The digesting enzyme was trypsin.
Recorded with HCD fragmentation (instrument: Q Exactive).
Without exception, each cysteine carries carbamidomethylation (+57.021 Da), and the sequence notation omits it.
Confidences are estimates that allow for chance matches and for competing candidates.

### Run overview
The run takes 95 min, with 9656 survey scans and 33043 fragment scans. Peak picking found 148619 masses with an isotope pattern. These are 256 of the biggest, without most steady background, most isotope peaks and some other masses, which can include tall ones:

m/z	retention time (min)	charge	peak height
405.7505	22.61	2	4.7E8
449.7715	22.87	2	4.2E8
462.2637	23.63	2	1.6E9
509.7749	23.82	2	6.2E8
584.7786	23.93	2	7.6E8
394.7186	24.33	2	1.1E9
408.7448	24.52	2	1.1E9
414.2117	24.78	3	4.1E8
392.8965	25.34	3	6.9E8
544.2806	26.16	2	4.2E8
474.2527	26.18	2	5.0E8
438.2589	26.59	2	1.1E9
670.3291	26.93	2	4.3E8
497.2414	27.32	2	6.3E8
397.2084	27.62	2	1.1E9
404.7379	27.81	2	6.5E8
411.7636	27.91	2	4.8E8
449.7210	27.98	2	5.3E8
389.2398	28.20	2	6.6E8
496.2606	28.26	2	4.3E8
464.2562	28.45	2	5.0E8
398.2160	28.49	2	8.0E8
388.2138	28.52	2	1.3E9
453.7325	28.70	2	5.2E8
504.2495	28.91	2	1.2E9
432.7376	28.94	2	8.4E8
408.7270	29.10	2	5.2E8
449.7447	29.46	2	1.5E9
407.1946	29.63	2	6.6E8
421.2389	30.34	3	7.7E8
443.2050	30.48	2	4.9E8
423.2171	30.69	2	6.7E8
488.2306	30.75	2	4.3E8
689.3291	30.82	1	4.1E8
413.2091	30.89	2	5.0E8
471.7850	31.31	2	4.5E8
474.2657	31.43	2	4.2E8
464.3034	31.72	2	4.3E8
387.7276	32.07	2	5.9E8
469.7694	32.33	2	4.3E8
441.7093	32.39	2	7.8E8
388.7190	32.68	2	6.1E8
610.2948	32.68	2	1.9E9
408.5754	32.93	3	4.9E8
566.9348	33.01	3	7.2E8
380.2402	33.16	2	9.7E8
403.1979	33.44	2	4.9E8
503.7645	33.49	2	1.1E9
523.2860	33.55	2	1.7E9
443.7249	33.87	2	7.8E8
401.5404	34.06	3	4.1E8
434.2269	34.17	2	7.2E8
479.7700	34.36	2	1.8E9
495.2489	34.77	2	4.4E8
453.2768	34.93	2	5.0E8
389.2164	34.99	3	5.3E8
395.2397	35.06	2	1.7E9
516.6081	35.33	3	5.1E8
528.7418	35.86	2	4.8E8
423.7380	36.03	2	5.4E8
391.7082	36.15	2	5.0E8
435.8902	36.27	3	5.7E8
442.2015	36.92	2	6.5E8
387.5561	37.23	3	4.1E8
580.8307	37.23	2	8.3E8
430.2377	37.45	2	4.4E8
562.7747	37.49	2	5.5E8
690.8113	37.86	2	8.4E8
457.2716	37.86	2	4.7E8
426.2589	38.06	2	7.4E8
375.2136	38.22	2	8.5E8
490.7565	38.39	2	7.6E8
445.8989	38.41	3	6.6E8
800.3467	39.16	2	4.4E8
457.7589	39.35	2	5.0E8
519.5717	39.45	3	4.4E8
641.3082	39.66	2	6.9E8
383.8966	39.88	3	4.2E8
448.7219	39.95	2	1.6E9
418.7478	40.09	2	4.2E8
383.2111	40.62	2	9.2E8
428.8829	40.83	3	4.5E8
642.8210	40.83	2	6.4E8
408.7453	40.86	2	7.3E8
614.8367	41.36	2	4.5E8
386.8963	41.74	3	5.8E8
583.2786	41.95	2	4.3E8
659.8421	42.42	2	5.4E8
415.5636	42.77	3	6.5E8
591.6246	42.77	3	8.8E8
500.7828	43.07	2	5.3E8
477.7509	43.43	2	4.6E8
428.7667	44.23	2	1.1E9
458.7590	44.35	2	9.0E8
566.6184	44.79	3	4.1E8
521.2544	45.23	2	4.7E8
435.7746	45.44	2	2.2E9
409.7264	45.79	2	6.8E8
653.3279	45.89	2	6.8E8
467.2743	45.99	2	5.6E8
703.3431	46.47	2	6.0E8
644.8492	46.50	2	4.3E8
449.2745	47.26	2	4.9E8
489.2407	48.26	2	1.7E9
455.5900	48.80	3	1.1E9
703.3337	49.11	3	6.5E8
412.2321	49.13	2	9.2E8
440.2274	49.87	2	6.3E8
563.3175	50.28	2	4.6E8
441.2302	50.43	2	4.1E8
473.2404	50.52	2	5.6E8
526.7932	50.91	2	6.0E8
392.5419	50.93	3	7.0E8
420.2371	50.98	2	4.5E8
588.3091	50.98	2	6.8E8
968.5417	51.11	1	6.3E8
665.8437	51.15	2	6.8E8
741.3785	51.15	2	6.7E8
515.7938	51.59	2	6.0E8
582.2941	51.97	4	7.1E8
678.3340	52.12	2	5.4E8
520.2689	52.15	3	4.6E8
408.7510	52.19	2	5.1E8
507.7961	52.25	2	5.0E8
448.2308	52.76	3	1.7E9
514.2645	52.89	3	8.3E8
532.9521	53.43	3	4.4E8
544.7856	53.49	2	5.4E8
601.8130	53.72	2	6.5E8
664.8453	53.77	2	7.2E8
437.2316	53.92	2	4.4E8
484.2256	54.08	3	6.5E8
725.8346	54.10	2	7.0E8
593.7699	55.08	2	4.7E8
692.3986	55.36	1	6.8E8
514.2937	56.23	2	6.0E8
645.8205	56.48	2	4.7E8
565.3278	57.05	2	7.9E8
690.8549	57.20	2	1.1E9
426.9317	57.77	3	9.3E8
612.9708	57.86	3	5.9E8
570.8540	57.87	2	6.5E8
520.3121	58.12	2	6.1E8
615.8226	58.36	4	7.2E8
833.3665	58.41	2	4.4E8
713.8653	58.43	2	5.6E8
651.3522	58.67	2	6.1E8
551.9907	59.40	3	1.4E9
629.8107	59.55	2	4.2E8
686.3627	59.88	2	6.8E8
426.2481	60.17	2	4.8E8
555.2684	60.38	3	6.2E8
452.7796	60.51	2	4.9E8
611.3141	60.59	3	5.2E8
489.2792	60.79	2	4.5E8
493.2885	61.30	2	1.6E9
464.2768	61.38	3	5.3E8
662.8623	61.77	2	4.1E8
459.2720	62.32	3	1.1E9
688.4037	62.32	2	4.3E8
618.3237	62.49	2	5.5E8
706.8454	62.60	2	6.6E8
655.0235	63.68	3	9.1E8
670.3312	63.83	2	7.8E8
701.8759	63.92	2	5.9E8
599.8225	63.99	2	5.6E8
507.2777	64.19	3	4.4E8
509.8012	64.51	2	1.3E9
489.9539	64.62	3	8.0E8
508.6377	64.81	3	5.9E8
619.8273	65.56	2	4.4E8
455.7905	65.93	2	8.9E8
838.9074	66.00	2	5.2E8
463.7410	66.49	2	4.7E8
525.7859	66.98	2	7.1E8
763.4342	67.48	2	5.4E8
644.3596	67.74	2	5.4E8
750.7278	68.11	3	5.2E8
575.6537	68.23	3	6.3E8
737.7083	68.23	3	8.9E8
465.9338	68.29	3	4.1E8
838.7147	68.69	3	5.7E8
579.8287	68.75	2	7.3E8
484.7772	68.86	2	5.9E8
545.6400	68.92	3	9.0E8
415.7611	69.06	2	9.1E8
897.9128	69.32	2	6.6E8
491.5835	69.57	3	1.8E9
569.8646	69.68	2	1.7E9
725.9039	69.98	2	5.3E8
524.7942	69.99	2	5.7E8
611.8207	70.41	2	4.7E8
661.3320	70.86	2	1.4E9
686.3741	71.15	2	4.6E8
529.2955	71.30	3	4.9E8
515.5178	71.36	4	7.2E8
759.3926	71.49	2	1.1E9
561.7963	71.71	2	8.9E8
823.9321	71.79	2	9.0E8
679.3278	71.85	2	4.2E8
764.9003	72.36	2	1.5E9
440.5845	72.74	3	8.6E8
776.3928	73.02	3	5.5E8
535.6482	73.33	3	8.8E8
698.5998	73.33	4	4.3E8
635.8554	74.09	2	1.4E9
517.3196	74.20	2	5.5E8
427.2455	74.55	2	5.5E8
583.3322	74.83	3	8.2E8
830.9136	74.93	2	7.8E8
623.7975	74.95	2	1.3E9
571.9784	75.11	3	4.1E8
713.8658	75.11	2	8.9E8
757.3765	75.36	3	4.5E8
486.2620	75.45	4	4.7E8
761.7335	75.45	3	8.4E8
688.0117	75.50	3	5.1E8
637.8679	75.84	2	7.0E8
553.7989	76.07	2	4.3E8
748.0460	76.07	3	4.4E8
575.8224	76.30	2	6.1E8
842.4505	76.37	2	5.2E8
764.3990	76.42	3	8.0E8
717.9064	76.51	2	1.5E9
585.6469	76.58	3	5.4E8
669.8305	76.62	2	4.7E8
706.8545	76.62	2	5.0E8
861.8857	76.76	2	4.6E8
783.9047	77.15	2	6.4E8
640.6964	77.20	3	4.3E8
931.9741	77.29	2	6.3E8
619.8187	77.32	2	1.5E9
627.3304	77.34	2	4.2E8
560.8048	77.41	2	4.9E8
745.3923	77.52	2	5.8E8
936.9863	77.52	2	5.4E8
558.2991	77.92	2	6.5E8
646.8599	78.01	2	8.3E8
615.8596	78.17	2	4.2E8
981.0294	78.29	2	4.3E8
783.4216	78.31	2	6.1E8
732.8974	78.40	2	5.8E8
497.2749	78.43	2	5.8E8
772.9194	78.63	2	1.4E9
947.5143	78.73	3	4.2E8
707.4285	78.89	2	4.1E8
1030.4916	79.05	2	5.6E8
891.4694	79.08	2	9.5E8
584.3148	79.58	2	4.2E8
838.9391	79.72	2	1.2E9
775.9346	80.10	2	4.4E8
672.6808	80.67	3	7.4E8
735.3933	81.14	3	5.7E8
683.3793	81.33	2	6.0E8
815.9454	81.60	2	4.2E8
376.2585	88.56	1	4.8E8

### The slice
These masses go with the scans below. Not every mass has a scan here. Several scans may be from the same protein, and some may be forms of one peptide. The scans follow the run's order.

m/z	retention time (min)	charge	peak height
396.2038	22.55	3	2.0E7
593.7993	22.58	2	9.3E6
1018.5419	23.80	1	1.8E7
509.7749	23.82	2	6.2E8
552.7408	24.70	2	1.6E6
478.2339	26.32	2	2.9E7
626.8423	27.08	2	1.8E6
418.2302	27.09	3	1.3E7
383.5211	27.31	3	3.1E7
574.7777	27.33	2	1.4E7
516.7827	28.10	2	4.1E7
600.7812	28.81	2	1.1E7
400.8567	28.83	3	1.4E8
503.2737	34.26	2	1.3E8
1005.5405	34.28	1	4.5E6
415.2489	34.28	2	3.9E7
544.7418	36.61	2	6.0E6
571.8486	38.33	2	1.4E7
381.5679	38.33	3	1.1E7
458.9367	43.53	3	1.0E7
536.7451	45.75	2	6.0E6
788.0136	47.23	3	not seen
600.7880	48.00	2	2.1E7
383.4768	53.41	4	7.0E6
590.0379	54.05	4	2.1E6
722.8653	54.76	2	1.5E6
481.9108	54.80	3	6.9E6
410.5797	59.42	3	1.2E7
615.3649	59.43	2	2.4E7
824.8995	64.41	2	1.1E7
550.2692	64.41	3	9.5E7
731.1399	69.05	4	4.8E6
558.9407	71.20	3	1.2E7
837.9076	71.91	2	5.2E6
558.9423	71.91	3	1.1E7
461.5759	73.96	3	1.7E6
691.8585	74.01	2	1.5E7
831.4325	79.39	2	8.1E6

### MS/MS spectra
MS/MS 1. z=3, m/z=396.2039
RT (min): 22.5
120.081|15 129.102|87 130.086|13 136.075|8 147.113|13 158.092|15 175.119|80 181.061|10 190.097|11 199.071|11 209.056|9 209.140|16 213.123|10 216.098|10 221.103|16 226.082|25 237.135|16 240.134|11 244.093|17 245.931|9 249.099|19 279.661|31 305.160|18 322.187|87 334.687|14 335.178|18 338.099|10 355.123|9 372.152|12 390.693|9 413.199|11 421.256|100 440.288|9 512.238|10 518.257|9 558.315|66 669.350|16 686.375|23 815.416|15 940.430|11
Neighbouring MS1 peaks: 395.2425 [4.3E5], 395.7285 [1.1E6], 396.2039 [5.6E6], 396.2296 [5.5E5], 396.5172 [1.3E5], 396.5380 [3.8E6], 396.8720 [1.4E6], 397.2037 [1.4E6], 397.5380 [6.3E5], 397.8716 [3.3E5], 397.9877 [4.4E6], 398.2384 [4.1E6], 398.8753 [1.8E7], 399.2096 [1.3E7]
Annotation:
175.119 → y1 +R
322.187 → y2 +F
421.256 → y3 +V
558.315 → y4 +H
279.661 → y4++
686.375 → y5 +Q
815.416 → y6 +E
158.092 → y1-NH3
305.160 → y2-NH3
669.350 → y5-NH3
335.178 → y5-NH3++
240.134 → b2-H2O
209.140 → int. HV-CO
216.098 → int. EN-CO
226.082 → int. EN-H2O
237.135 → int. HV
244.093 → int. EN
372.152 → int. NEQ
120.081 → imm(F)
Match: KENEQHVFR
Confidence: high

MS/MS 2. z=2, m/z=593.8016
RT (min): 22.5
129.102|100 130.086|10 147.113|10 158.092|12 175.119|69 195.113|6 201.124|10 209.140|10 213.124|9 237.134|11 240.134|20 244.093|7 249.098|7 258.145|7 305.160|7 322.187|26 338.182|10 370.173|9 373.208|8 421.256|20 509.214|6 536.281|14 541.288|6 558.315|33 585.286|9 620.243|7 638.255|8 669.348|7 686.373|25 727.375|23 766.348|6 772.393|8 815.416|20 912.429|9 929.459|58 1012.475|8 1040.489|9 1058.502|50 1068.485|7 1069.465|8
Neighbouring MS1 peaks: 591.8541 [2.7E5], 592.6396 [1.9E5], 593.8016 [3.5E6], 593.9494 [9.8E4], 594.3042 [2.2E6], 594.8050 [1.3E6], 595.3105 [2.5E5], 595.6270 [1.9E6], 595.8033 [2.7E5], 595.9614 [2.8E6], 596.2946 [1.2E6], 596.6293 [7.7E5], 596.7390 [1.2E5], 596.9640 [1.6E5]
The same neutral mass as scan 1, in a different charge state and at about the same time. Recurring here: that scan's y1, y2, y3, y4, y5 and y6.
Annotation:
175.119 → y1 +R
322.187 → y2 +F
421.256 → y3 +V
558.315 → y4 +H
686.373 → y5 +Q
815.416 → y6 +E
929.459 → y7 +N
1058.502 → y8 +E
258.145 → b2 +KE
766.348 → b6
158.092 → y1-NH3
305.160 → y2-NH3
541.288 → y4-NH3
669.348 → y5-NH3
912.429 → y7-NH3
1040.489 → y8-H2O
240.134 → b2-H2O
585.286 → precursor-NH3++
209.140 → int. HV-CO
237.134 → int. HV
244.093 → int. EN
509.214 → int. NEQH
Match: KENEQHVFR
Confidence: high

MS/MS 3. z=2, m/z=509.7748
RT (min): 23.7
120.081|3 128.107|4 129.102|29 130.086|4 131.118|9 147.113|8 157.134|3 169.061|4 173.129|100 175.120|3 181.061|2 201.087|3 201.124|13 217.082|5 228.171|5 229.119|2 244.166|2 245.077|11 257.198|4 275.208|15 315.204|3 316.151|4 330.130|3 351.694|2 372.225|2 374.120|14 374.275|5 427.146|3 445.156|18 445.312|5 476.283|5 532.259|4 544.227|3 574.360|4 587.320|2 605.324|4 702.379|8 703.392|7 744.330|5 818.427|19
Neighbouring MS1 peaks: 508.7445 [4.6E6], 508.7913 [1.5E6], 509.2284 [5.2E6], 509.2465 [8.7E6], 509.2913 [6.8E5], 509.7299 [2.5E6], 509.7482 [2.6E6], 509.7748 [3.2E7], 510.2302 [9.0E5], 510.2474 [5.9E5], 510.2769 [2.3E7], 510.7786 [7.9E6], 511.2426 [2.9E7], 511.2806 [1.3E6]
Annotation:
147.113 → y1 +K
275.208 → y2 +K
374.275 → y3 +V
445.312 → y4 +A
574.360 → y5 +E
703.392 → y6 +E
818.427 → y7 +D
201.124 → b2 +SL
316.151 → b3 +D
129.102 → y1-H2O
130.086 → y1-NH3
257.198 → y2-H2O
173.129 → a2
201.087 → int. EA
217.082 → int. DE-CO
228.171 → int. VK
229.119 → int. LD
245.077 → int. DE
330.130 → int. EEA
374.120 → int. DEE
445.156 → int. DEEA
Match: SLDEEAVKK
Confidence: high

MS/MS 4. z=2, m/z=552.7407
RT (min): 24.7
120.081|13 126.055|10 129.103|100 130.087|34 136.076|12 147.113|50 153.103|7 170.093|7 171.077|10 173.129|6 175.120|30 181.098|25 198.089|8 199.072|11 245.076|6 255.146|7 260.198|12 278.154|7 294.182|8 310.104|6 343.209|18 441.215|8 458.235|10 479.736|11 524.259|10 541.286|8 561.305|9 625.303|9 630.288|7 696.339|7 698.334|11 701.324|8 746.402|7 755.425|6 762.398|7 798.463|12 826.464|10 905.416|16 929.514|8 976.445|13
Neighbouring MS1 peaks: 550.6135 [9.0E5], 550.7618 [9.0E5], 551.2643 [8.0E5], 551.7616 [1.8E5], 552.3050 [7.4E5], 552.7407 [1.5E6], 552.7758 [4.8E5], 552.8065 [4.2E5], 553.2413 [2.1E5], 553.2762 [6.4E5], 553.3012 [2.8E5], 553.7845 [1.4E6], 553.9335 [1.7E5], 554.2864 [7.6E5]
Annotation:
147.113 → y1 +K
294.182 → y2 +F
441.215 → y3 +M(+15.99)
129.103 → y1-H2O
130.087 → y1-NH3
625.303 → y5-CH4SO
696.339 → y6-CH4SO
198.089 → b2-H2O
199.072 → b2-NH3
120.081 → imm(F)
Match: QSEATM(+15.99)M(+15.99)FK
Confidence: fairly high

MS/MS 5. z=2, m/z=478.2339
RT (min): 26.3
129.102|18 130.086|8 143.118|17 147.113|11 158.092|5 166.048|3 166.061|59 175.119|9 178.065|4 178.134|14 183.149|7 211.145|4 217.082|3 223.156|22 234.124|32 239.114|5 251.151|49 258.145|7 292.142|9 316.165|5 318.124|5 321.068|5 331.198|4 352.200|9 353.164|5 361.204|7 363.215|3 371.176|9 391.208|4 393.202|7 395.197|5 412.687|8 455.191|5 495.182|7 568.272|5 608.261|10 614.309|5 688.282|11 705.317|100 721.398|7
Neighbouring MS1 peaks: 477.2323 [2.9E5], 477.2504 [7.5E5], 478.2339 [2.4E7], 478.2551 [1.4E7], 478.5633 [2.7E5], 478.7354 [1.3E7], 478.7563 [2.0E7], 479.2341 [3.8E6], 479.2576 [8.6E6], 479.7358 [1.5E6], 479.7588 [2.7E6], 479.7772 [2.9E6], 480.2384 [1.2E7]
Annotation:
175.119 → y1 +R
495.182 → y3 +CC
608.261 → y4 +L
705.317 → y5 +P
353.164 → y5++
251.151 → b2 +IH
158.092 → y1-NH3
318.124 → y2-NH3
223.156 → a2
183.149 → int. PL-CO
211.145 → int. PL
321.068 → int. CC
371.176 → int. PLC
Match: IHPLCCR
Confidence: high

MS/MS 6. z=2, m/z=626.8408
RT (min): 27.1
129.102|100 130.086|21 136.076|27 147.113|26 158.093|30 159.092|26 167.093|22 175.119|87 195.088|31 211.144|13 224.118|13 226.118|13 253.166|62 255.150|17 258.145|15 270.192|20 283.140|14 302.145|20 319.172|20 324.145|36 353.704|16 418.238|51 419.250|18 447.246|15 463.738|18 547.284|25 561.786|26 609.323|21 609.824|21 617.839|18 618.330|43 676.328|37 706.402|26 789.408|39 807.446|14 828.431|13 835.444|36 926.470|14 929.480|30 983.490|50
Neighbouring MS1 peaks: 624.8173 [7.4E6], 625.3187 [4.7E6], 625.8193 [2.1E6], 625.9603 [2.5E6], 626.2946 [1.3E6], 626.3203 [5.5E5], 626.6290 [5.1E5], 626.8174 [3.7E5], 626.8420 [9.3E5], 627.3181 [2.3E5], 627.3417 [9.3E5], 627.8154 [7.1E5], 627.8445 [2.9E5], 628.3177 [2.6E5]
Annotation:
175.119 → y1 +R
319.172 → y3 +GS
418.238 → y4 +V
547.284 → y5 +E
676.328 → y6 +E
789.408 → y7 +L
926.470 → y8 +H
463.738 → y8++
983.490 → y9 +G
270.192 → b2 +LR
706.402 → b6
353.704 → b6++
835.444 → b7 +E
158.093 → y1-NH3
302.145 → y3-NH3
561.786 → y10-NH3++
253.166 → b2-NH3
447.246 → b4-NH3
807.446 → a7
617.839 → precursor-H2O++
618.330 → precursor-NH3++
167.093 → int. GH-CO
195.088 → int. GH
Match: LRGHLEEVGSR
Confidence: high

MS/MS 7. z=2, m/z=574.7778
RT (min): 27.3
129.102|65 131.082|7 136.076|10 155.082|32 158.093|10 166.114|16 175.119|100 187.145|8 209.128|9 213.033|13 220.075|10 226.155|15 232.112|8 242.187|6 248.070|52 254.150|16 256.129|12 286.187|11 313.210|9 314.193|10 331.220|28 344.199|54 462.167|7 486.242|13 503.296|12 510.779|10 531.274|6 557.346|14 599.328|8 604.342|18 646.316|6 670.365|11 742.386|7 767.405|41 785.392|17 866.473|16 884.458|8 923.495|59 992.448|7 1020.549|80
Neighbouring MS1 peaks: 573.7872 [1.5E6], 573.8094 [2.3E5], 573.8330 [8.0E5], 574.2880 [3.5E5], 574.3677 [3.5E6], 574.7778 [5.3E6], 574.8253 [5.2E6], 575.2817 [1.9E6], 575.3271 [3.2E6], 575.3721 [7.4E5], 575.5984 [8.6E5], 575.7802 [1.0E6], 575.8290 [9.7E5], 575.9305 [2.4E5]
Annotation:
175.119 → y1 +R
331.220 → y2 +R
344.199 → y6++
248.070 → b2 +SC
462.167 → b4 +VD
158.093 → y1-NH3
313.210 → y2-H2O
314.193 → y2-NH3
486.242 → y4-NH3
599.328 → y5-NH3
670.365 → y6-NH3
785.392 → y7-NH3
884.458 → y8-NH3
220.075 → a2
Match: SCVDALGDRR
Confidence: fairly high
Looks chimeric with: KPGVYTQVTR (2+), giving b2 226.155, y4 503.296, y5 604.342, y6 767.405, y7 866.473, y8 923.495, y9 1020.549

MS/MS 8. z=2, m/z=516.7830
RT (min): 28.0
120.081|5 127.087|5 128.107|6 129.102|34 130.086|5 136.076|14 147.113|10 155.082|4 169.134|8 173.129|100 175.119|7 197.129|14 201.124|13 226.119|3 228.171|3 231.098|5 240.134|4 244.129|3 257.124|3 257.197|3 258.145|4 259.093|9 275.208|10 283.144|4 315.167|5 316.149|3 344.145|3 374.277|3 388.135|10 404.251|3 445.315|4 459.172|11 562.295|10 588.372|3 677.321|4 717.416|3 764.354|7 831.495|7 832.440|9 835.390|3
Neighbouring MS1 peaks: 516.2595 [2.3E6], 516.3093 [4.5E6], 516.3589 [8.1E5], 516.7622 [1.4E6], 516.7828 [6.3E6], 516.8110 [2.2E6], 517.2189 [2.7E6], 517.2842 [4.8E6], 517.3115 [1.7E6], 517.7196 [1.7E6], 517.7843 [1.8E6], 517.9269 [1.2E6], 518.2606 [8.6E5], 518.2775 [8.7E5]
Against scan 3, the neutral mass is about 14.02 Da heavier. The peaks in common include that scan's b2, b3, y1, y2, y3 and y4. Moved by the same mass: scan 3's y5 to 588.372, y6 to 717.416, y7 to 832.440.
Annotation:
147.113 → y1 +K
275.208 → y2 +K
374.277 → y3 +V
445.315 → y4 +A
588.372 → y5 +E(+14.02)
717.416 → y6 +E
832.440 → y7 +D
201.124 → b2 +SL
316.149 → b3 +D
129.102 → y1-H2O
130.086 → y1-NH3
257.197 → y2-H2O
173.129 → a2
228.171 → int. VK
344.145 → int. EE(+14.02)A
388.135 → int. DEE(+14.02)
459.172 → int. DEE(+14.02)A
Match: SLDEE(+14.02)AVKK
Confidence: fairly high

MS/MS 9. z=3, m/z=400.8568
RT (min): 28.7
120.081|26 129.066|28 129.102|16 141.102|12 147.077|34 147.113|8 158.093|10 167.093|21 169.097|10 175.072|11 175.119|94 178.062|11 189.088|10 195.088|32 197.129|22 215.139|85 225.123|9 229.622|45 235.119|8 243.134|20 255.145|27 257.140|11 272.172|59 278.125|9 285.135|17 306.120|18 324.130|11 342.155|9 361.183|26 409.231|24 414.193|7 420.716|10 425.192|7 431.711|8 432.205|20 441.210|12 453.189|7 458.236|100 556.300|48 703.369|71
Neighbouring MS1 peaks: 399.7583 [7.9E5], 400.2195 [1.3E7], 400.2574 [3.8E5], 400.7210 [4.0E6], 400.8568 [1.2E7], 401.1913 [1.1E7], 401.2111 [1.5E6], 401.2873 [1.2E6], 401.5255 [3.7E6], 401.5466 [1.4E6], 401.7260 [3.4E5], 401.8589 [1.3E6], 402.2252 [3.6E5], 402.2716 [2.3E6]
Annotation:
175.119 → y1 +R
272.172 → y2 +P
409.231 → y3 +H
556.300 → y4 +F
703.369 → y5 +F
420.716 → y6++ +H
175.072 → b2 +SS
158.093 → y1-NH3
255.145 → y2-NH3
147.077 → a2
167.093 → int. GH-CO
195.088 → int. GH
235.119 → int. HP
257.140 → int. HF-CO
285.135 → int. HF
306.120 → int. EGH-H2O
324.130 → int. EGH
342.155 → int. GHF
432.205 → int. HFF
120.081 → imm(F)
Match: SSEGHFFHPR
Confidence: high

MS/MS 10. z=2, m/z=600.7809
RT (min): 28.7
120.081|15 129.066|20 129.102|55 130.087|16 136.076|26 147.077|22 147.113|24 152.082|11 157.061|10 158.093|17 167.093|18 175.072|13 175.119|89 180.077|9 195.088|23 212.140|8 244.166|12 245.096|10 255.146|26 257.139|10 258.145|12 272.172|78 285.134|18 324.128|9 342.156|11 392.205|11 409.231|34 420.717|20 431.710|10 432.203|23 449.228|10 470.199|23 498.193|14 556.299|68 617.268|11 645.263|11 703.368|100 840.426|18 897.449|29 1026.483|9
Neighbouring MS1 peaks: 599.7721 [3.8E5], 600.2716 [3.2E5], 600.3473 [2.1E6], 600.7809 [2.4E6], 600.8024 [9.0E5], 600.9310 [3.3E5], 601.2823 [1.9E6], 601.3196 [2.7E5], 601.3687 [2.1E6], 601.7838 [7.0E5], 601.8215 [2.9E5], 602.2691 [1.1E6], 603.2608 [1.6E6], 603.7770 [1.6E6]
The same neutral mass as scan 9, at another charge and at about the same time. Recurring here: scan 9's b2, y1, y2, y3, y4, y5 and y6++.
Annotation:
175.119 → y1 +R
272.172 → y2 +P
409.231 → y3 +H
556.299 → y4 +F
703.368 → y5 +F
840.426 → y6 +H
420.717 → y6++
897.449 → y7 +G
449.228 → y7++
1026.483 → y8 +E
175.072 → b2 +SS
498.193 → b5 +EGH
645.263 → b6 +F
158.093 → y1-NH3
255.146 → y2-NH3
392.205 → y3-NH3
157.061 → b2-H2O
147.077 → a2
470.199 → a5
617.268 → a6
167.093 → int. GH-CO
195.088 → int. GH
257.139 → int. HF-CO
285.134 → int. HF
324.128 → int. EGH
342.156 → int. GHF
432.203 → int. HFF
120.081 → imm(F)
Match: SSEGHFFHPR
Confidence: high

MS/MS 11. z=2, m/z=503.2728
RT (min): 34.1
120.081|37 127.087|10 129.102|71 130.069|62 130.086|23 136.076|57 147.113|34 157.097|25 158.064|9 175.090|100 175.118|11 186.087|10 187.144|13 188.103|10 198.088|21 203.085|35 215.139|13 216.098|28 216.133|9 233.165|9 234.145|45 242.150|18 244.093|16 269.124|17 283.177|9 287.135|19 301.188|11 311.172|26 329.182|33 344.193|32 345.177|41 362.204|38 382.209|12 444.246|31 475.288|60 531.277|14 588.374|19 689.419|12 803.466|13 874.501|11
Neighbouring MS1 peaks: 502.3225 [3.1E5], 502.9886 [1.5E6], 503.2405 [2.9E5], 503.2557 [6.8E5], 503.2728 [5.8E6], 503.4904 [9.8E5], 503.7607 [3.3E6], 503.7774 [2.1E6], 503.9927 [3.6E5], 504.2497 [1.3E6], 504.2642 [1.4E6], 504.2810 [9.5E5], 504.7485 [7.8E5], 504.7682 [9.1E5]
Annotation:
147.113 → y1 +K
234.145 → y2 +S
362.204 → y3 +Q
475.288 → y4 +I
588.374 → y5 +I
689.419 → y6 +T
803.466 → y7 +N
874.501 → y8 +A
203.085 → b2 +MA
129.102 → y1-H2O
130.086 → y1-NH3
216.133 → y2-H2O
344.193 → y3-H2O
345.177 → y3-NH3
175.090 → a2
186.087 → int. AN
187.144 → int. TI-CO
188.103 → int. NT-CO
198.088 → int. NT-H2O
215.139 → int. TI
216.098 → int. NT
242.150 → int. IQ
269.124 → int. ANT-H2O
287.135 → int. ANT
311.172 → int. NTI-H2O
329.182 → int. NTI
Match: MANTIIQSK
Confidence: high

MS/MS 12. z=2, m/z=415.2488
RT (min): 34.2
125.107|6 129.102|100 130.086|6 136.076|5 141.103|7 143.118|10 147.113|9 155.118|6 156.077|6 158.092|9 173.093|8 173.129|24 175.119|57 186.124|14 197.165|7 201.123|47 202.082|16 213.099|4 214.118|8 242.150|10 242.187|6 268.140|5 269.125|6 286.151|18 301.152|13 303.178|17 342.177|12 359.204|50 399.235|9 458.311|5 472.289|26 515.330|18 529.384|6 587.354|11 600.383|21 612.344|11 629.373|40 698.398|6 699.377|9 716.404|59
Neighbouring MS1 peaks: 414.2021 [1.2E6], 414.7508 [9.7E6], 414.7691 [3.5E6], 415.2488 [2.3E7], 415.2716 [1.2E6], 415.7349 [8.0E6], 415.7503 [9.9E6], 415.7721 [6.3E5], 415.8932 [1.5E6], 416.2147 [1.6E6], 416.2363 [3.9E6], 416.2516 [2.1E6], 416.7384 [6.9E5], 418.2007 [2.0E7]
Annotation:
175.119 → y1 +R
303.178 → y2 +Q
515.330 → y4 +VL
629.373 → y5 +N
716.404 → y6 +S
201.123 → b2 +LS
158.092 → y1-NH3
286.151 → y2-NH3
399.235 → y3-NH3
612.344 → y5-NH3
698.398 → y6-H2O
699.377 → y6-NH3
173.129 → a2
186.124 → int. NV-CO
202.082 → int. SN
214.118 → int. NV
242.150 → int. LQ
301.152 → int. SNV
Match: LSNVLQR
Confidence: fairly high

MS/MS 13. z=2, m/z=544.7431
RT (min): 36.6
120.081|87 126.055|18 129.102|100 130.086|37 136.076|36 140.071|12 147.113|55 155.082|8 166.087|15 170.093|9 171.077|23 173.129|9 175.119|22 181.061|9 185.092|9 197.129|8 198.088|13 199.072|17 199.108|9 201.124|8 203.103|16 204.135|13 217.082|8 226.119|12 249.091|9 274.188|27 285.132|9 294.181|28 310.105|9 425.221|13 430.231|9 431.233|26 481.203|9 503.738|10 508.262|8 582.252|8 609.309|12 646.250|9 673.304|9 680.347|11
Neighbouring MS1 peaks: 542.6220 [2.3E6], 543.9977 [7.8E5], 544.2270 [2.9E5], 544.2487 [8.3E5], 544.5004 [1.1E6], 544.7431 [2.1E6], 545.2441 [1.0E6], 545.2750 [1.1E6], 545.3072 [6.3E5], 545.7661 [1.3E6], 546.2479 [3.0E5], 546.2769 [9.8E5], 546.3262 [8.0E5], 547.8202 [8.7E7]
Relative to scan 4, this peptide measures about 16.00 Da lighter. Shared peaks include scan 4's y1 and y2. Moved by the same mass: scan 4's y3 to 425.221.
Annotation:
147.113 → y1 +K
294.181 → y2 +F
425.221 → y3 +M
673.304 → y5 +TM(+15.99)
129.102 → y1-H2O
130.086 → y1-NH3
508.262 → y4-CH4SO
609.309 → y5-CH4SO
680.347 → y6-CH4SO
198.088 → b2-H2O
199.072 → b2-NH3
646.250 → b6-H2O
120.081 → imm(F)
Match: QSEATM(+15.99)MFK
Confidence: high

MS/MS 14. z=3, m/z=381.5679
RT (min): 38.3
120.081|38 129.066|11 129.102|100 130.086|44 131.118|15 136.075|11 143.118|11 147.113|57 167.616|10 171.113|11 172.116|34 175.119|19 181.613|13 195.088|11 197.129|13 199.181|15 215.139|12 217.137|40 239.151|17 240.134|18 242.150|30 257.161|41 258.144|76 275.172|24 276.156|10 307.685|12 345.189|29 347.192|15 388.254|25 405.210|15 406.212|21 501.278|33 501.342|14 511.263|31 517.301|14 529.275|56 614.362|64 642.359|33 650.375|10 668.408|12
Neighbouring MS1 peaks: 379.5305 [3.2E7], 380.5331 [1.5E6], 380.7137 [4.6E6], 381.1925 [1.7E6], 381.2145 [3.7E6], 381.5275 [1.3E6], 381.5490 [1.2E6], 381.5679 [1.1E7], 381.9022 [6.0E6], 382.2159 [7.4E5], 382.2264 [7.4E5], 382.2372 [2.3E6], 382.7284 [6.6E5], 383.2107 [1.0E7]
Annotation:
147.113 → y1 +K
275.172 → y2 +Q
388.254 → y3 +I
501.342 → y4 +L
345.189 → b3 +STR
529.275 → b5 +PS
642.359 → b6 +L
129.102 → y1-H2O
130.086 → y1-NH3
257.161 → y2-H2O
258.144 → y2-NH3
511.263 → b5-H2O
501.278 → a5
614.362 → a6
Match: STRPSLLIQK
Confidence: high

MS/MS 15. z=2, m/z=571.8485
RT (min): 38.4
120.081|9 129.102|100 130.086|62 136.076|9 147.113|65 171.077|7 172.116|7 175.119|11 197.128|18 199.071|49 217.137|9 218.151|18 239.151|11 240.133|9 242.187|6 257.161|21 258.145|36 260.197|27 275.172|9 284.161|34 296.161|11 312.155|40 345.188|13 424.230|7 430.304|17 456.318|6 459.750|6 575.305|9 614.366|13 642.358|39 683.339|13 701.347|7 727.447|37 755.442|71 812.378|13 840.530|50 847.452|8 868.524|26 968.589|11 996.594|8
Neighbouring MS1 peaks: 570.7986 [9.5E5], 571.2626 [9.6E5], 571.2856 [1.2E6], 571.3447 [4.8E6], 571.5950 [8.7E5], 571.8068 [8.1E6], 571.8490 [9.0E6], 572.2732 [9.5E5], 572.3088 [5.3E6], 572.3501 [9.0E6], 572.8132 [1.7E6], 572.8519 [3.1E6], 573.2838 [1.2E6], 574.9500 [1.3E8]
Same neutral mass as scan 14, at another charge and at about the same time. The peaks in common include that scan's b3, b6, y1 and y2.
Annotation:
147.113 → y1 +K
275.172 → y2 +Q
345.188 → b3 +STR
642.358 → b6 +PSL
755.442 → b7 +L
868.524 → b8 +I
129.102 → y1-H2O
130.086 → y1-NH3
257.161 → y2-H2O
258.145 → y2-NH3
171.077 → b2-H2O
424.230 → b4-H2O
614.366 → a6
727.447 → a7
840.530 → a8
Match: STRPSLLIQK
Confidence: high

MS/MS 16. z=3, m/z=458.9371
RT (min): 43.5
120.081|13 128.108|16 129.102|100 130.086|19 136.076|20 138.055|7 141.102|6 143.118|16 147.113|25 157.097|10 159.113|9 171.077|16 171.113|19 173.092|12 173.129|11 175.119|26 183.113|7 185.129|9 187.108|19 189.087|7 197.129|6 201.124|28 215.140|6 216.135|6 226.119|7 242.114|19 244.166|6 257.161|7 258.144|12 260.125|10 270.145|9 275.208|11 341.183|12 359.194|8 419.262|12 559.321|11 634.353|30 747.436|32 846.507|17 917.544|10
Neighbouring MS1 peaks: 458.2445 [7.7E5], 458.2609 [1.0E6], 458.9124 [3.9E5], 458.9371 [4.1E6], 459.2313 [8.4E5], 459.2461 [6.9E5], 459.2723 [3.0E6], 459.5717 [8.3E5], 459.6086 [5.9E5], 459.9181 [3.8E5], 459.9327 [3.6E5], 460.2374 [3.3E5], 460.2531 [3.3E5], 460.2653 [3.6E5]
Annotation:
147.113 → y1 +K
275.208 → y2 +K
419.262 → y4 +GS
634.353 → y6 +SQ
747.436 → y7 +L
846.507 → y8 +V
917.544 → y9 +A
171.113 → b2 +LG
129.102 → y1-H2O
130.086 → y1-NH3
143.118 → a2
242.114 → int. STA-H2O
260.125 → int. STA
359.194 → int. VSTA
Match: LGVSTAVLSQGSKK
Confidence: high

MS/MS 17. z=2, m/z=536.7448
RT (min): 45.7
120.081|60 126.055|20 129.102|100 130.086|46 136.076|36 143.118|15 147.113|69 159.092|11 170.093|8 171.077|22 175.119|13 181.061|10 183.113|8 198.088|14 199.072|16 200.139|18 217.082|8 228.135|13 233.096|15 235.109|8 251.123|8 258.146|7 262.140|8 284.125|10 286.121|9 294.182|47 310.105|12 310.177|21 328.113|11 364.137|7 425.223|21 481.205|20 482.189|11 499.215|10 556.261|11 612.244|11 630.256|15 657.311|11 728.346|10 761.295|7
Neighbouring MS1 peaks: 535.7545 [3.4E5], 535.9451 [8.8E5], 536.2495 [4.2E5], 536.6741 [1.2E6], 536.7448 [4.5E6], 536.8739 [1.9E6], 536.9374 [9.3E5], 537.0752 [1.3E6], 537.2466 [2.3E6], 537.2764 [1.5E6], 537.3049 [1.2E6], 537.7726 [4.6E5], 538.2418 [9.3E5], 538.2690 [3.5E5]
Compared with scan 13, the neutral mass is about 16.00 Da lighter. The peaks in common include scan 13's y1, y2 and y3. Moved by the same mass: that scan's y5 to 657.311.
Annotation:
147.113 → y1 +K
294.182 → y2 +F
425.223 → y3 +M
556.261 → y4 +M
657.311 → y5 +T
728.346 → y6 +A
129.102 → y1-H2O
130.086 → y1-NH3
198.088 → b2-H2O
199.072 → b2-NH3
328.113 → b3-NH3
499.215 → b5-H2O
630.256 → b6-H2O
761.295 → b7-H2O
217.082 → int. SE
233.096 → int. TM
364.137 → int. TMM
120.081 → imm(F)
Match: QSEATMMFK
Confidence: high

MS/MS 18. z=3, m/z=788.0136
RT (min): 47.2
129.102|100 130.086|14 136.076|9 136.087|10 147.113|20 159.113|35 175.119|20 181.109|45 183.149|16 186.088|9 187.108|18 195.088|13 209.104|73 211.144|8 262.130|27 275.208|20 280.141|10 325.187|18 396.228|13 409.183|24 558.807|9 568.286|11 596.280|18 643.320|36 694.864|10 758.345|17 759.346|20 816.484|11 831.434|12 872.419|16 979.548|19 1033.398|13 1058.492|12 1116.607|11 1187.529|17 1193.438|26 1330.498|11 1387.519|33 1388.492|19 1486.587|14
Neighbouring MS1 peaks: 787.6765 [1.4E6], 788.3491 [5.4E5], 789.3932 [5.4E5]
Annotation:
175.119 → y1 +R
643.320 → y5
758.345 → y6 +D
1033.398 → y8 +CD
1193.438 → y9 +C
1330.498 → y10 +H
1387.519 → y11 +G
1486.587 → y12 +V
209.104 → b2 +HA
280.141 → b3 +A
409.183 → b4 +E
262.130 → b3-H2O
181.109 → a2
183.149 → int. PI-CO
186.088 → int. NA
195.088 → int. GH
211.144 → int. PI
325.187 → int. PIN
396.228 → int. PINA
136.076 → imm(Y)
759.346 → y6 iso1
Match: HAAEPINAAVGHCCDDSYAFR isolated at M+1
Confidence: high

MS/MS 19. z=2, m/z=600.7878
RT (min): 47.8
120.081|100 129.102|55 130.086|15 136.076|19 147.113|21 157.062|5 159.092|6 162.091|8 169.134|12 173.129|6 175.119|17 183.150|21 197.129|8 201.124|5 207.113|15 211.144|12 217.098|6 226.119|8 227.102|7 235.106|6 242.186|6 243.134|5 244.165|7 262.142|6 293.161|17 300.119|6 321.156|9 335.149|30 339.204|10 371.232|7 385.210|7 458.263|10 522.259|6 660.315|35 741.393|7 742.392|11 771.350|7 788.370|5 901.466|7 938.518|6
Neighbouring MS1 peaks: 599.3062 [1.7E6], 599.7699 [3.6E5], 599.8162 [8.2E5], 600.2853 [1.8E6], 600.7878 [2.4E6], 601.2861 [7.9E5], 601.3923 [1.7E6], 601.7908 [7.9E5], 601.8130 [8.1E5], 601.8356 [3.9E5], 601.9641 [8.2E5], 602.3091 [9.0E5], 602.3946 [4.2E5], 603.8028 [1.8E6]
Annotation:
175.119 → y1 +R
335.149 → y2 +C
660.315 → y5 +PID
788.370 → y6 +Q
901.466 → y7 +L
300.119 → b3 +SDP
771.350 → y6-NH3
Match: SDPLQPIDCR
Confidence: high

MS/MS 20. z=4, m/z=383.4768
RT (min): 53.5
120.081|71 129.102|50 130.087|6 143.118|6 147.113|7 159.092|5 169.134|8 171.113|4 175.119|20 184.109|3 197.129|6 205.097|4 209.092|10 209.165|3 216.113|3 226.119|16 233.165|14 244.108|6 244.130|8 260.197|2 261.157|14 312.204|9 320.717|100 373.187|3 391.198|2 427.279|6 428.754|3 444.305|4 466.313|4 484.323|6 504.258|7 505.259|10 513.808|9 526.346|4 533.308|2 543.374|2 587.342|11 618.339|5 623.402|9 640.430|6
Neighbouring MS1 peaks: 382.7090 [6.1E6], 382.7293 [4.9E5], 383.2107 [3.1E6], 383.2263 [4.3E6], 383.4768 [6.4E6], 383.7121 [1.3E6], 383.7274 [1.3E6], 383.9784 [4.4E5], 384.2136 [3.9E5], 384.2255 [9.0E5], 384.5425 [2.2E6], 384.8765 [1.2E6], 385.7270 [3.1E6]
Annotation:
175.119 → y1 +R
444.305 → y3 +IR
543.374 → y4 +V
640.430 → y5 +P
320.717 → y5++
428.754 → y7++ +TD
513.808 → y9++ +GL
587.342 → y10++ +F
427.279 → y3-NH3
526.346 → y4-NH3
623.402 → y5-NH3
312.204 → y5-NH3++
244.130 → b4-NH3++
143.118 → int. GL-CO
169.134 → int. PV-CO
171.113 → int. GL
197.129 → int. PV
205.097 → int. FG
391.198 → int. DKF
466.313 → int. PVIR
120.081 → imm(F)
Match: IDKFGLTDPVIRR isolated at M+1
Confidence: fairly high
From: Protein translocase subunit SecD (secD, Q73PW4)

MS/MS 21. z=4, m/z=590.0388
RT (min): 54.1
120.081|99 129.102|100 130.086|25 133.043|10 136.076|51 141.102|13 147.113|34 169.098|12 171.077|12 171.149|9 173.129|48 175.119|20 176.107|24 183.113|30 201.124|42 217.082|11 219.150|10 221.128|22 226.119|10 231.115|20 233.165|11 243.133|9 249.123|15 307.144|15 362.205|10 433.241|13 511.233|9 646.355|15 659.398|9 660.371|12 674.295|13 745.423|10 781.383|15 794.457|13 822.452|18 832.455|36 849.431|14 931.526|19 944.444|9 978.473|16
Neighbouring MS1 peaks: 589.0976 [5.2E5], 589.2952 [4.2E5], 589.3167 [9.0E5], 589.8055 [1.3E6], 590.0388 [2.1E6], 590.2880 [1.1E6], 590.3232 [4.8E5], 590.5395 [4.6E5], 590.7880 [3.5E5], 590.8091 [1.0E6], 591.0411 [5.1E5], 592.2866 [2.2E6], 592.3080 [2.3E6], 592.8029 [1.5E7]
Annotation:
147.113 → y1 +K
307.144 → y2 +C
511.233 → y4 +GF
674.295 → y5 +Y
129.102 → y1-H2O
130.086 → y1-NH3
201.124 → a2
120.081 → imm(F)
133.043 → imm(C(cam))
136.076 → imm(Y)
Match: EVTDPAKCNLLADKQYGFCK
Confidence: low

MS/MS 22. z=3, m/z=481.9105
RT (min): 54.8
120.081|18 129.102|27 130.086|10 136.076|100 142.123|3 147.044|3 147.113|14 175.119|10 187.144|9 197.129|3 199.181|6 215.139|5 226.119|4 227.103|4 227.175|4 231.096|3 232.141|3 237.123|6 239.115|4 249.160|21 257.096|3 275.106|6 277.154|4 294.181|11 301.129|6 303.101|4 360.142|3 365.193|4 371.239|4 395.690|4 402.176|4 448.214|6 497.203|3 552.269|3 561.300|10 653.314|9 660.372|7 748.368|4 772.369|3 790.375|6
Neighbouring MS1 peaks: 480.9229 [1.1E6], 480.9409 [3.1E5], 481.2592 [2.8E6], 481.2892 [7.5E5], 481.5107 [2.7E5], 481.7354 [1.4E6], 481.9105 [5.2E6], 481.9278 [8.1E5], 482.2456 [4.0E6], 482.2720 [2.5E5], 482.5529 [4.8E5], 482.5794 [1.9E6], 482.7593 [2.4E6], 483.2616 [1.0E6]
Annotation:
147.113 → y1 +K
294.181 → y2 +F
552.269 → y4 +EE
653.314 → y5 +T
790.375 → y6 +H
395.690 → y6++
277.154 → b2 +YL
129.102 → y1-H2O
130.086 → y1-NH3
772.369 → y6-H2O
249.160 → a2
187.144 → int. LT-CO
197.129 → int. LT-H2O
199.181 → int. LL-CO
215.139 → int. LT
227.175 → int. LL
231.096 → int. TE
239.115 → int. HT
301.129 → int. YH
360.142 → int. TEE
402.176 → int. TYH
497.203 → int. HTEE
120.081 → imm(F)
136.076 → imm(Y)
Match: YLLTYHTEEFK
Confidence: high

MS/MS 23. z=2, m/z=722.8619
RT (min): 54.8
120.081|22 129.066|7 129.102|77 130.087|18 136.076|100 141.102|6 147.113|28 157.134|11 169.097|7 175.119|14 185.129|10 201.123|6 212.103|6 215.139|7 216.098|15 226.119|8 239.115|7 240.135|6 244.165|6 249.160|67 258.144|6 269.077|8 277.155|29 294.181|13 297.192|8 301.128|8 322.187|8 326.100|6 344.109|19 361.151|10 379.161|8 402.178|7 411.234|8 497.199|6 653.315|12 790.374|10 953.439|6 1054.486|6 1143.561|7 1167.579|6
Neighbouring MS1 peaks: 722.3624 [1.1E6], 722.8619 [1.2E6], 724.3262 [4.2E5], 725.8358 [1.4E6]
Annotation:
147.113 → y1 +K
294.181 → y2 +F
653.315 → y5 +TEE
790.374 → y6 +H
953.439 → y7 +Y
1054.486 → y8 +T
1167.579 → y9 +L
277.155 → b2 +YL
129.102 → y1-H2O
130.087 → y1-NH3
249.160 → a2
215.139 → int. LT
239.115 → int. HT
301.128 → int. YH
402.178 → int. TYH
497.199 → int. HTEE
120.081 → imm(F)
136.076 → imm(Y)
Match: YLLTYHTEEFK isolated at M+1
Confidence: high

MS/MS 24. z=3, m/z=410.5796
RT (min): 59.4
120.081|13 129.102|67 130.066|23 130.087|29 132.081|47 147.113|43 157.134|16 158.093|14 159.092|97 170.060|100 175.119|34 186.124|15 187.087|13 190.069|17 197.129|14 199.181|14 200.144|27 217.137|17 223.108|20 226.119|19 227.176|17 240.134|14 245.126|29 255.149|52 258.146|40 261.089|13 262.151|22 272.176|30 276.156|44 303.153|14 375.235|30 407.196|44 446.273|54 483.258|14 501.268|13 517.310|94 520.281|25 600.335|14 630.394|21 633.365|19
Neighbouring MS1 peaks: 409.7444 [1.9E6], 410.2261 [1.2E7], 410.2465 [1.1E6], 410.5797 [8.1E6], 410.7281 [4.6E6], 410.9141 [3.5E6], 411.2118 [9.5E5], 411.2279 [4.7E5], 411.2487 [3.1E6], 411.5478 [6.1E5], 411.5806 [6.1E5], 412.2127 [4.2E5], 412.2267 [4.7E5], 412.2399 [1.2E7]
Annotation:
175.119 → y1 +R
262.151 → y2 +S
375.235 → y3 +L
446.273 → y4 +A
517.310 → y5 +A
630.394 → y6 +I
186.124 → b2 +GK
501.268 → b5 +VDT
600.335 → b6 +V
158.093 → y1-NH3
245.126 → y2-NH3
483.258 → b5-H2O
Match: GKVDTVIAALSR
Confidence: high

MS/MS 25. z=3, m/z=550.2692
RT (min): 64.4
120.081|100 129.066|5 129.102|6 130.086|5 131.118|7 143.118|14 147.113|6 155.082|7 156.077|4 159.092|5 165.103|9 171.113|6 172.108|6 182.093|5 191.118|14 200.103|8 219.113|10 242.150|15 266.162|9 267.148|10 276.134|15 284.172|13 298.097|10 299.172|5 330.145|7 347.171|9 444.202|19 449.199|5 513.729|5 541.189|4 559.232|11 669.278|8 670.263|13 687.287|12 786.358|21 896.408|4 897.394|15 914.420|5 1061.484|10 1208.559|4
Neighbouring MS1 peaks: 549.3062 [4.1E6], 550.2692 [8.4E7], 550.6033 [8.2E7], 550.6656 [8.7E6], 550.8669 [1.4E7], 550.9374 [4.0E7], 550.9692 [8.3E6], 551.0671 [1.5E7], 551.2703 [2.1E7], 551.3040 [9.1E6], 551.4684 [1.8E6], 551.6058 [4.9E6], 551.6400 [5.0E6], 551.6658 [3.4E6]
Annotation:
147.113 → y1 +K
284.172 → y2 +H
444.202 → y3 +C
559.232 → y4 +D
687.287 → y5 +Q
786.358 → y6 +V
914.420 → y7 +Q
1061.484 → y8 +F
1208.559 → y9 +F
129.066 → b2 +AG
242.150 → b3 +L
129.102 → y1-H2O
130.086 → y1-NH3
266.162 → y2-H2O
267.148 → y2-NH3
669.278 → y5-H2O
670.263 → y5-NH3
896.408 → y7-H2O
897.394 → y7-NH3
449.199 → y7-NH3++
143.118 → int. GL-CO
171.113 → int. GL
172.108 → int. QA-CO
191.118 → int. AF-CO
200.103 → int. QA
219.113 → int. AF
276.134 → int. FQ
298.097 → int. CH
299.172 → int. GLQ
347.171 → int. QAF
120.081 → imm(F)
Match: AGLQAFFQVQDCHK
Confidence: high

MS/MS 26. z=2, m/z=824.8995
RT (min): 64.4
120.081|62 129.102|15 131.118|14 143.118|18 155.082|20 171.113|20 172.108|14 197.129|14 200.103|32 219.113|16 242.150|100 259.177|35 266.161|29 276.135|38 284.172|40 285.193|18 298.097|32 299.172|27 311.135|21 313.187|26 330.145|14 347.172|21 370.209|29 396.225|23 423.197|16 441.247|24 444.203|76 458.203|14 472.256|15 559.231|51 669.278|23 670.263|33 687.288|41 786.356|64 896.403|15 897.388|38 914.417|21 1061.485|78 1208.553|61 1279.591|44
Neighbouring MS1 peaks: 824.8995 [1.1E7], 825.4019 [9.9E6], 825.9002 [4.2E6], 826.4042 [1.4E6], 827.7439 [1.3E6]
Same neutral mass as scan 25, at another charge and at about the same time. Shared peaks include that scan's y2, y3, y4, y5, y6, y7, y8 and y9.
Annotation:
284.172 → y2 +HK
444.203 → y3 +C
559.231 → y4 +D
687.288 → y5 +Q
786.356 → y6 +V
914.417 → y7 +Q
1061.485 → y8 +F
1208.553 → y9 +F
1279.591 → y10 +A
242.150 → b3 +AGL
370.209 → b4 +Q
441.247 → b5 +A
129.102 → y1-H2O
266.161 → y2-H2O
669.278 → y5-H2O
670.263 → y5-NH3
896.403 → y7-H2O
897.388 → y7-NH3
143.118 → int. GL-CO
171.113 → int. GL
172.108 → int. QA-CO
200.103 → int. QA
219.113 → int. AF
276.135 → int. FQ
298.097 → int. CH
299.172 → int. GLQ
313.187 → int. LQA
347.172 → int. QAF
120.081 → imm(F)
Match: AGLQAFFQVQDCHK
Confidence: high

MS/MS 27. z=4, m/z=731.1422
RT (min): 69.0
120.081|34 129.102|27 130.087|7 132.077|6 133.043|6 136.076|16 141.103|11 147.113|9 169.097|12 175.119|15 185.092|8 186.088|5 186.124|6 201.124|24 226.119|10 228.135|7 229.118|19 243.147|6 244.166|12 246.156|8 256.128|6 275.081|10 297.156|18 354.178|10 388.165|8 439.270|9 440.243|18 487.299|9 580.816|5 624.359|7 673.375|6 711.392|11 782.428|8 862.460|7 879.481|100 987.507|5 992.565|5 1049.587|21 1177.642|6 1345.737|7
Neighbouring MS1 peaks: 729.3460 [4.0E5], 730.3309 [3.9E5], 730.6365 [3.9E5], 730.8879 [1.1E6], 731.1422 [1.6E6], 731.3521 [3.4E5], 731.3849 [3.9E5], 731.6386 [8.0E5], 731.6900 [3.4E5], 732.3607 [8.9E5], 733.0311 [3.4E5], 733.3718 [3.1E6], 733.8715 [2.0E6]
Annotation:
175.119 → y1 +R
487.299 → y4 +AQL
624.359 → y5 +H
711.392 → y6 +S
782.428 → y7 +A
879.481 → y8 +P
440.243 → y8++
992.565 → y9 +L
1049.587 → y10 +G
1177.642 → y11 +Q
1345.737 → y13 +PA
673.375 → y13++
229.118 → b2 +VE
862.460 → y8-NH3
580.816 → y11-NH3++
201.124 → a2
141.103 → int. PA-CO
169.097 → int. PA
185.092 → int. SP
186.088 → int. QG
228.135 → int. NL
243.147 → int. NK
256.128 → int. SPA
275.081 → int. NC
297.156 → int. PAQ
354.178 → int. PAQG
388.165 → int. NCL
120.081 → imm(F)
133.043 → imm(C(cam))
Match: VENCLVNKVNLGFSPAQGLPASHAQLR isolated at M+2
Confidence: fairly high

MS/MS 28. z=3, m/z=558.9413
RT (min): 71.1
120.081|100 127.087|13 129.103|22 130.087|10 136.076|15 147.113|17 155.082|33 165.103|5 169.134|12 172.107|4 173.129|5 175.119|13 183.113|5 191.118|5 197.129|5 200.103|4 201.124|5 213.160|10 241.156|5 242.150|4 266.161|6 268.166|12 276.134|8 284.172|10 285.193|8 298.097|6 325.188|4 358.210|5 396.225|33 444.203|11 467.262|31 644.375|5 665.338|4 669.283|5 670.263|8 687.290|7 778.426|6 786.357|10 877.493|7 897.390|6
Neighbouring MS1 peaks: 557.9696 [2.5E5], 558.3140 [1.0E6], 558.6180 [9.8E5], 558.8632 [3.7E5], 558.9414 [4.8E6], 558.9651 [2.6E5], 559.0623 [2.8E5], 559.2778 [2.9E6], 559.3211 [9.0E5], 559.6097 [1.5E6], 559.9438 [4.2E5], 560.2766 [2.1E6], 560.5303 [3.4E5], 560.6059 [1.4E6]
Compared with scan 25, the neutral mass is about 26.02 Da heavier. Shared peaks include that scan's y1, y2, y3, y5 and y6. Moved by the same mass: that scan's b2 to 155.082, b3 to 268.166.
Annotation:
147.113 → y1 +K
284.172 → y2 +H
444.203 → y3 +C
687.290 → y5 +QD
786.357 → y6 +V
155.082 → b2 +(+26.02)-AG
268.166 → b3 +L
396.225 → b4 +Q
467.262 → b5 +A
129.103 → y1-H2O
130.087 → y1-NH3
266.161 → y2-H2O
669.283 → y5-H2O
670.263 → y5-NH3
897.390 → y7-NH3
127.087 → a2
172.107 → int. QA-CO
200.103 → int. QA
242.150 → int. LQ
276.134 → int. FQ
298.097 → int. CH
120.081 → imm(F)
Match: (+26.02)-AGLQAFFQVQDCHK
Confidence: fairly high

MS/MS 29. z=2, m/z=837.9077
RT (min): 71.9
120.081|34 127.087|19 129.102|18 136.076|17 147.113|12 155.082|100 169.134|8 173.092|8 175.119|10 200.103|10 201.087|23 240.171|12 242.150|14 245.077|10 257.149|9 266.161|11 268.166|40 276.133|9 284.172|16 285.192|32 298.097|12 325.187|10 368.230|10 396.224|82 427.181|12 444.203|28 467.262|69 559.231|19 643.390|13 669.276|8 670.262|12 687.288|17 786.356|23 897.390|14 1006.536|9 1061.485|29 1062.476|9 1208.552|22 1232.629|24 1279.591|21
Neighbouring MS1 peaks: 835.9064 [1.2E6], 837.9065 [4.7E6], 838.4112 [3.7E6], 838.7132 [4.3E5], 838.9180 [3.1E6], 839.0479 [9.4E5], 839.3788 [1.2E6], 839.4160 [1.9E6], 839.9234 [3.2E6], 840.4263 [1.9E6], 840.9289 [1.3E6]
The same neutral mass as scan 28, in a different charge state. The peaks in common include scan 28's b3, b4, b5, y1, y2, y3, y5 and y6.
Annotation:
147.113 → y1 +K
284.172 → y2 +H
444.203 → y3 +C
559.231 → y4 +D
687.288 → y5 +Q
786.356 → y6 +V
1061.485 → y8 +FQ
1208.552 → y9 +F
1279.591 → y10 +A
155.082 → b2 +(+26.02)-AG
268.166 → b3 +L
396.224 → b4 +Q
467.262 → b5 +A
129.102 → y1-H2O
266.161 → y2-H2O
427.181 → y3-NH3
669.276 → y5-H2O
670.262 → y5-NH3
897.390 → y7-NH3
127.087 → a2
240.171 → a3
368.230 → a4
200.103 → int. QA
242.150 → int. LQ
276.133 → int. FQ
298.097 → int. CH
120.081 → imm(F)
Match: (+26.02)-AGLQAFFQVQDCHK
Confidence: fairly high

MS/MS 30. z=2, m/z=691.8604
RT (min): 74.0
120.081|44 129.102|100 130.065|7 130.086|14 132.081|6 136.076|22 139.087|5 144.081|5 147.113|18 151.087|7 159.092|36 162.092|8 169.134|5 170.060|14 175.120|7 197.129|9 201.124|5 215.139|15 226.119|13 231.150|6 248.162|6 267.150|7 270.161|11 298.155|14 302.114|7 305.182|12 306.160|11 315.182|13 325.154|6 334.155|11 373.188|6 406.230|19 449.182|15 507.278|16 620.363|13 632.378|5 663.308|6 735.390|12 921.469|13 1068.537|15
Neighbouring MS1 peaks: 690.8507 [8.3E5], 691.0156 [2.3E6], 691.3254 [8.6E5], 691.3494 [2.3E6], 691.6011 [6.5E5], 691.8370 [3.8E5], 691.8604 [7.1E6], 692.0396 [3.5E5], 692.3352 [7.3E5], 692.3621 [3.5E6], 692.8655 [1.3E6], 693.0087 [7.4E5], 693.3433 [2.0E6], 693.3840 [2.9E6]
Annotation:
147.113 → y1 +K
248.162 → y2 +T
305.182 → y3 +G
406.230 → y4 +T
507.278 → y5 +T
620.363 → y6 +L
735.390 → y7 +D
921.469 → y8 +W
1068.537 → y9 +F
315.182 → b2 +KW
129.102 → y1-H2O
130.086 → y1-NH3
298.155 → b2-NH3
197.129 → int. LT-H2O
215.139 → int. LT
302.114 → int. WD
306.160 → int. WF-CO
334.155 → int. WF
449.182 → int. FWD
120.081 → imm(F)
159.092 → imm(W)
Match: KWFWDLTTGTK
Confidence: high

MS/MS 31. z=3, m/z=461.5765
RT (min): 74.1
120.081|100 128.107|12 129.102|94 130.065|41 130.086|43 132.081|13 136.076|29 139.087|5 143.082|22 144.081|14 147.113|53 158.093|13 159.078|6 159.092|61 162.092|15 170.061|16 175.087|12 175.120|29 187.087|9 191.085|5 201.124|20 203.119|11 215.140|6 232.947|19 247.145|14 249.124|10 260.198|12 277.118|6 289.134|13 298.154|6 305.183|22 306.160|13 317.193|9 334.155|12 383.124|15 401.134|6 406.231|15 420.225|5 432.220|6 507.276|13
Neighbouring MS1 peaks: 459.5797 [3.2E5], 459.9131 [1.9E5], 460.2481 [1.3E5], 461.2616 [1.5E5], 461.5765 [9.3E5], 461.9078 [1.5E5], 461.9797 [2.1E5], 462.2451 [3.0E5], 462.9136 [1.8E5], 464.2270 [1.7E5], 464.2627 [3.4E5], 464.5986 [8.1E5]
Same neutral mass as scan 30, at another charge and at about the same time. The peaks in common include that scan's y1, y3, y4 and y5.
Annotation:
147.113 → y1 +K
305.183 → y3 +GT
406.231 → y4 +T
507.276 → y5 +T
158.093 → b2++ +KW
129.102 → y1-H2O
130.086 → y1-NH3
298.154 → b2-NH3
120.081 → imm(F)
159.092 → imm(W)
Match: KWFWDLTTGTK
Confidence: high

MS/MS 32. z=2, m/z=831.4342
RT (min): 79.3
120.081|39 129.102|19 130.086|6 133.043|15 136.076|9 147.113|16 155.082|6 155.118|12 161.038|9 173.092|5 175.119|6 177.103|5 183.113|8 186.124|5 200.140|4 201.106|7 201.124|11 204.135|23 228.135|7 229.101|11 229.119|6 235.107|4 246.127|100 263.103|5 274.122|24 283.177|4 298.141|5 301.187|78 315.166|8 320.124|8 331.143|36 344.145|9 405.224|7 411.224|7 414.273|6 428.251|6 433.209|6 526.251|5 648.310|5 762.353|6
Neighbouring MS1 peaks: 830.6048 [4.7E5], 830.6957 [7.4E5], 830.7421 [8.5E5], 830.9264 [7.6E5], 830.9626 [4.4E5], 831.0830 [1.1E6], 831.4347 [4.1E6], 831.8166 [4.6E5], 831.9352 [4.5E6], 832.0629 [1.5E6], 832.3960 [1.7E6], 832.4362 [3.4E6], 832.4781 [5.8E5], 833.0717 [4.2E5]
Annotation:
147.113 → y1 +K
204.135 → y2 +G
301.187 → y3 +P
414.273 → y4 +I
274.122 → b2 +CL
331.143 → b3 +G
129.102 → y1-H2O
130.086 → y1-NH3
186.124 → y2-H2O
283.177 → y3-H2O
133.043 → a1
246.127 → a2
155.082 → int. PG
183.113 → int. LS-H2O
200.140 → int. LN-CO
201.124 → int. LS
228.135 → int. LN
229.119 → int. DL
235.107 → int. FD-CO
263.103 → int. FD
315.166 → int. SLN
320.124 → int. GFD
344.145 → int. DLD
428.251 → int. LSLN
433.209 → int. LGFD
120.081 → imm(F)
Match: CLGFDLDLSLNIPGK
Confidence: fairly high

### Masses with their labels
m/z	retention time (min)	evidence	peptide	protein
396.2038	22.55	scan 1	KENEQHVFR	-
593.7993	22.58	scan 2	KENEQHVFR	-
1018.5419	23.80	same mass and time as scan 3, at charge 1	SLDEEAVKK	-
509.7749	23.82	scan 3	SLDEEAVKK	-
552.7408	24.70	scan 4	QSEATM(+15.99)M(+15.99)FK	-
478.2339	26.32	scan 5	IHPLCCR	-
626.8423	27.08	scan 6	LRGHLEEVGSR	-
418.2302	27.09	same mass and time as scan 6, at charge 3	LRGHLEEVGSR	-
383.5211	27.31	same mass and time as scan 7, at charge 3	SCVDALGDRR	-
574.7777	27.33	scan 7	SCVDALGDRR	-
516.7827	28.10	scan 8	SLDEE(+14.02)AVKK	-
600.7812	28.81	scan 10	SSEGHFFHPR	-
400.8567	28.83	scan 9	SSEGHFFHPR	-
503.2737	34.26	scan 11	MANTIIQSK	-
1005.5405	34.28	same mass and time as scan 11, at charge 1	MANTIIQSK	-
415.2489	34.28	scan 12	LSNVLQR	-
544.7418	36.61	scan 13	QSEATM(+15.99)MFK	-
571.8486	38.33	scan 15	STRPSLLIQK	-
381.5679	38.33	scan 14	STRPSLLIQK	-
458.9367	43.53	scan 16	LGVSTAVLSQGSKK	-
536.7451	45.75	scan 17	QSEATMMFK	-
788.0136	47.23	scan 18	HAAEPINAAVGHCCDDSYAFR isolated at M+1	-
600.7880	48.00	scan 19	SDPLQPIDCR	-
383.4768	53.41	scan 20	IDKFGLTDPVIRR isolated at M+1	secD
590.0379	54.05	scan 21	EVTDPAKCNLLADKQYGFCK (uncertain)	-
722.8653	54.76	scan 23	YLLTYHTEEFK isolated at M+1	-
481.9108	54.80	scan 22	YLLTYHTEEFK	-
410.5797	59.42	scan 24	GKVDTVIAALSR	-
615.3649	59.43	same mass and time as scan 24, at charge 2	GKVDTVIAALSR	-
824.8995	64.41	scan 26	AGLQAFFQVQDCHK	-
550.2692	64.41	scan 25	AGLQAFFQVQDCHK	-
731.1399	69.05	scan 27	VENCLVNKVNLGFSPAQGLPASHAQLR isolated at M+2	-
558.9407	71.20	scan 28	(+26.02)-AGLQAFFQVQDCHK	-
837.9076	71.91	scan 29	(+26.02)-AGLQAFFQVQDCHK	-
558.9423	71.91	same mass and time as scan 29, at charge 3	(+26.02)-AGLQAFFQVQDCHK	-
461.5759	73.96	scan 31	KWFWDLTTGTK	-
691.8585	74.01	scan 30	KWFWDLTTGTK	-
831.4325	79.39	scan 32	CLGFDLDLSLNIPGK	-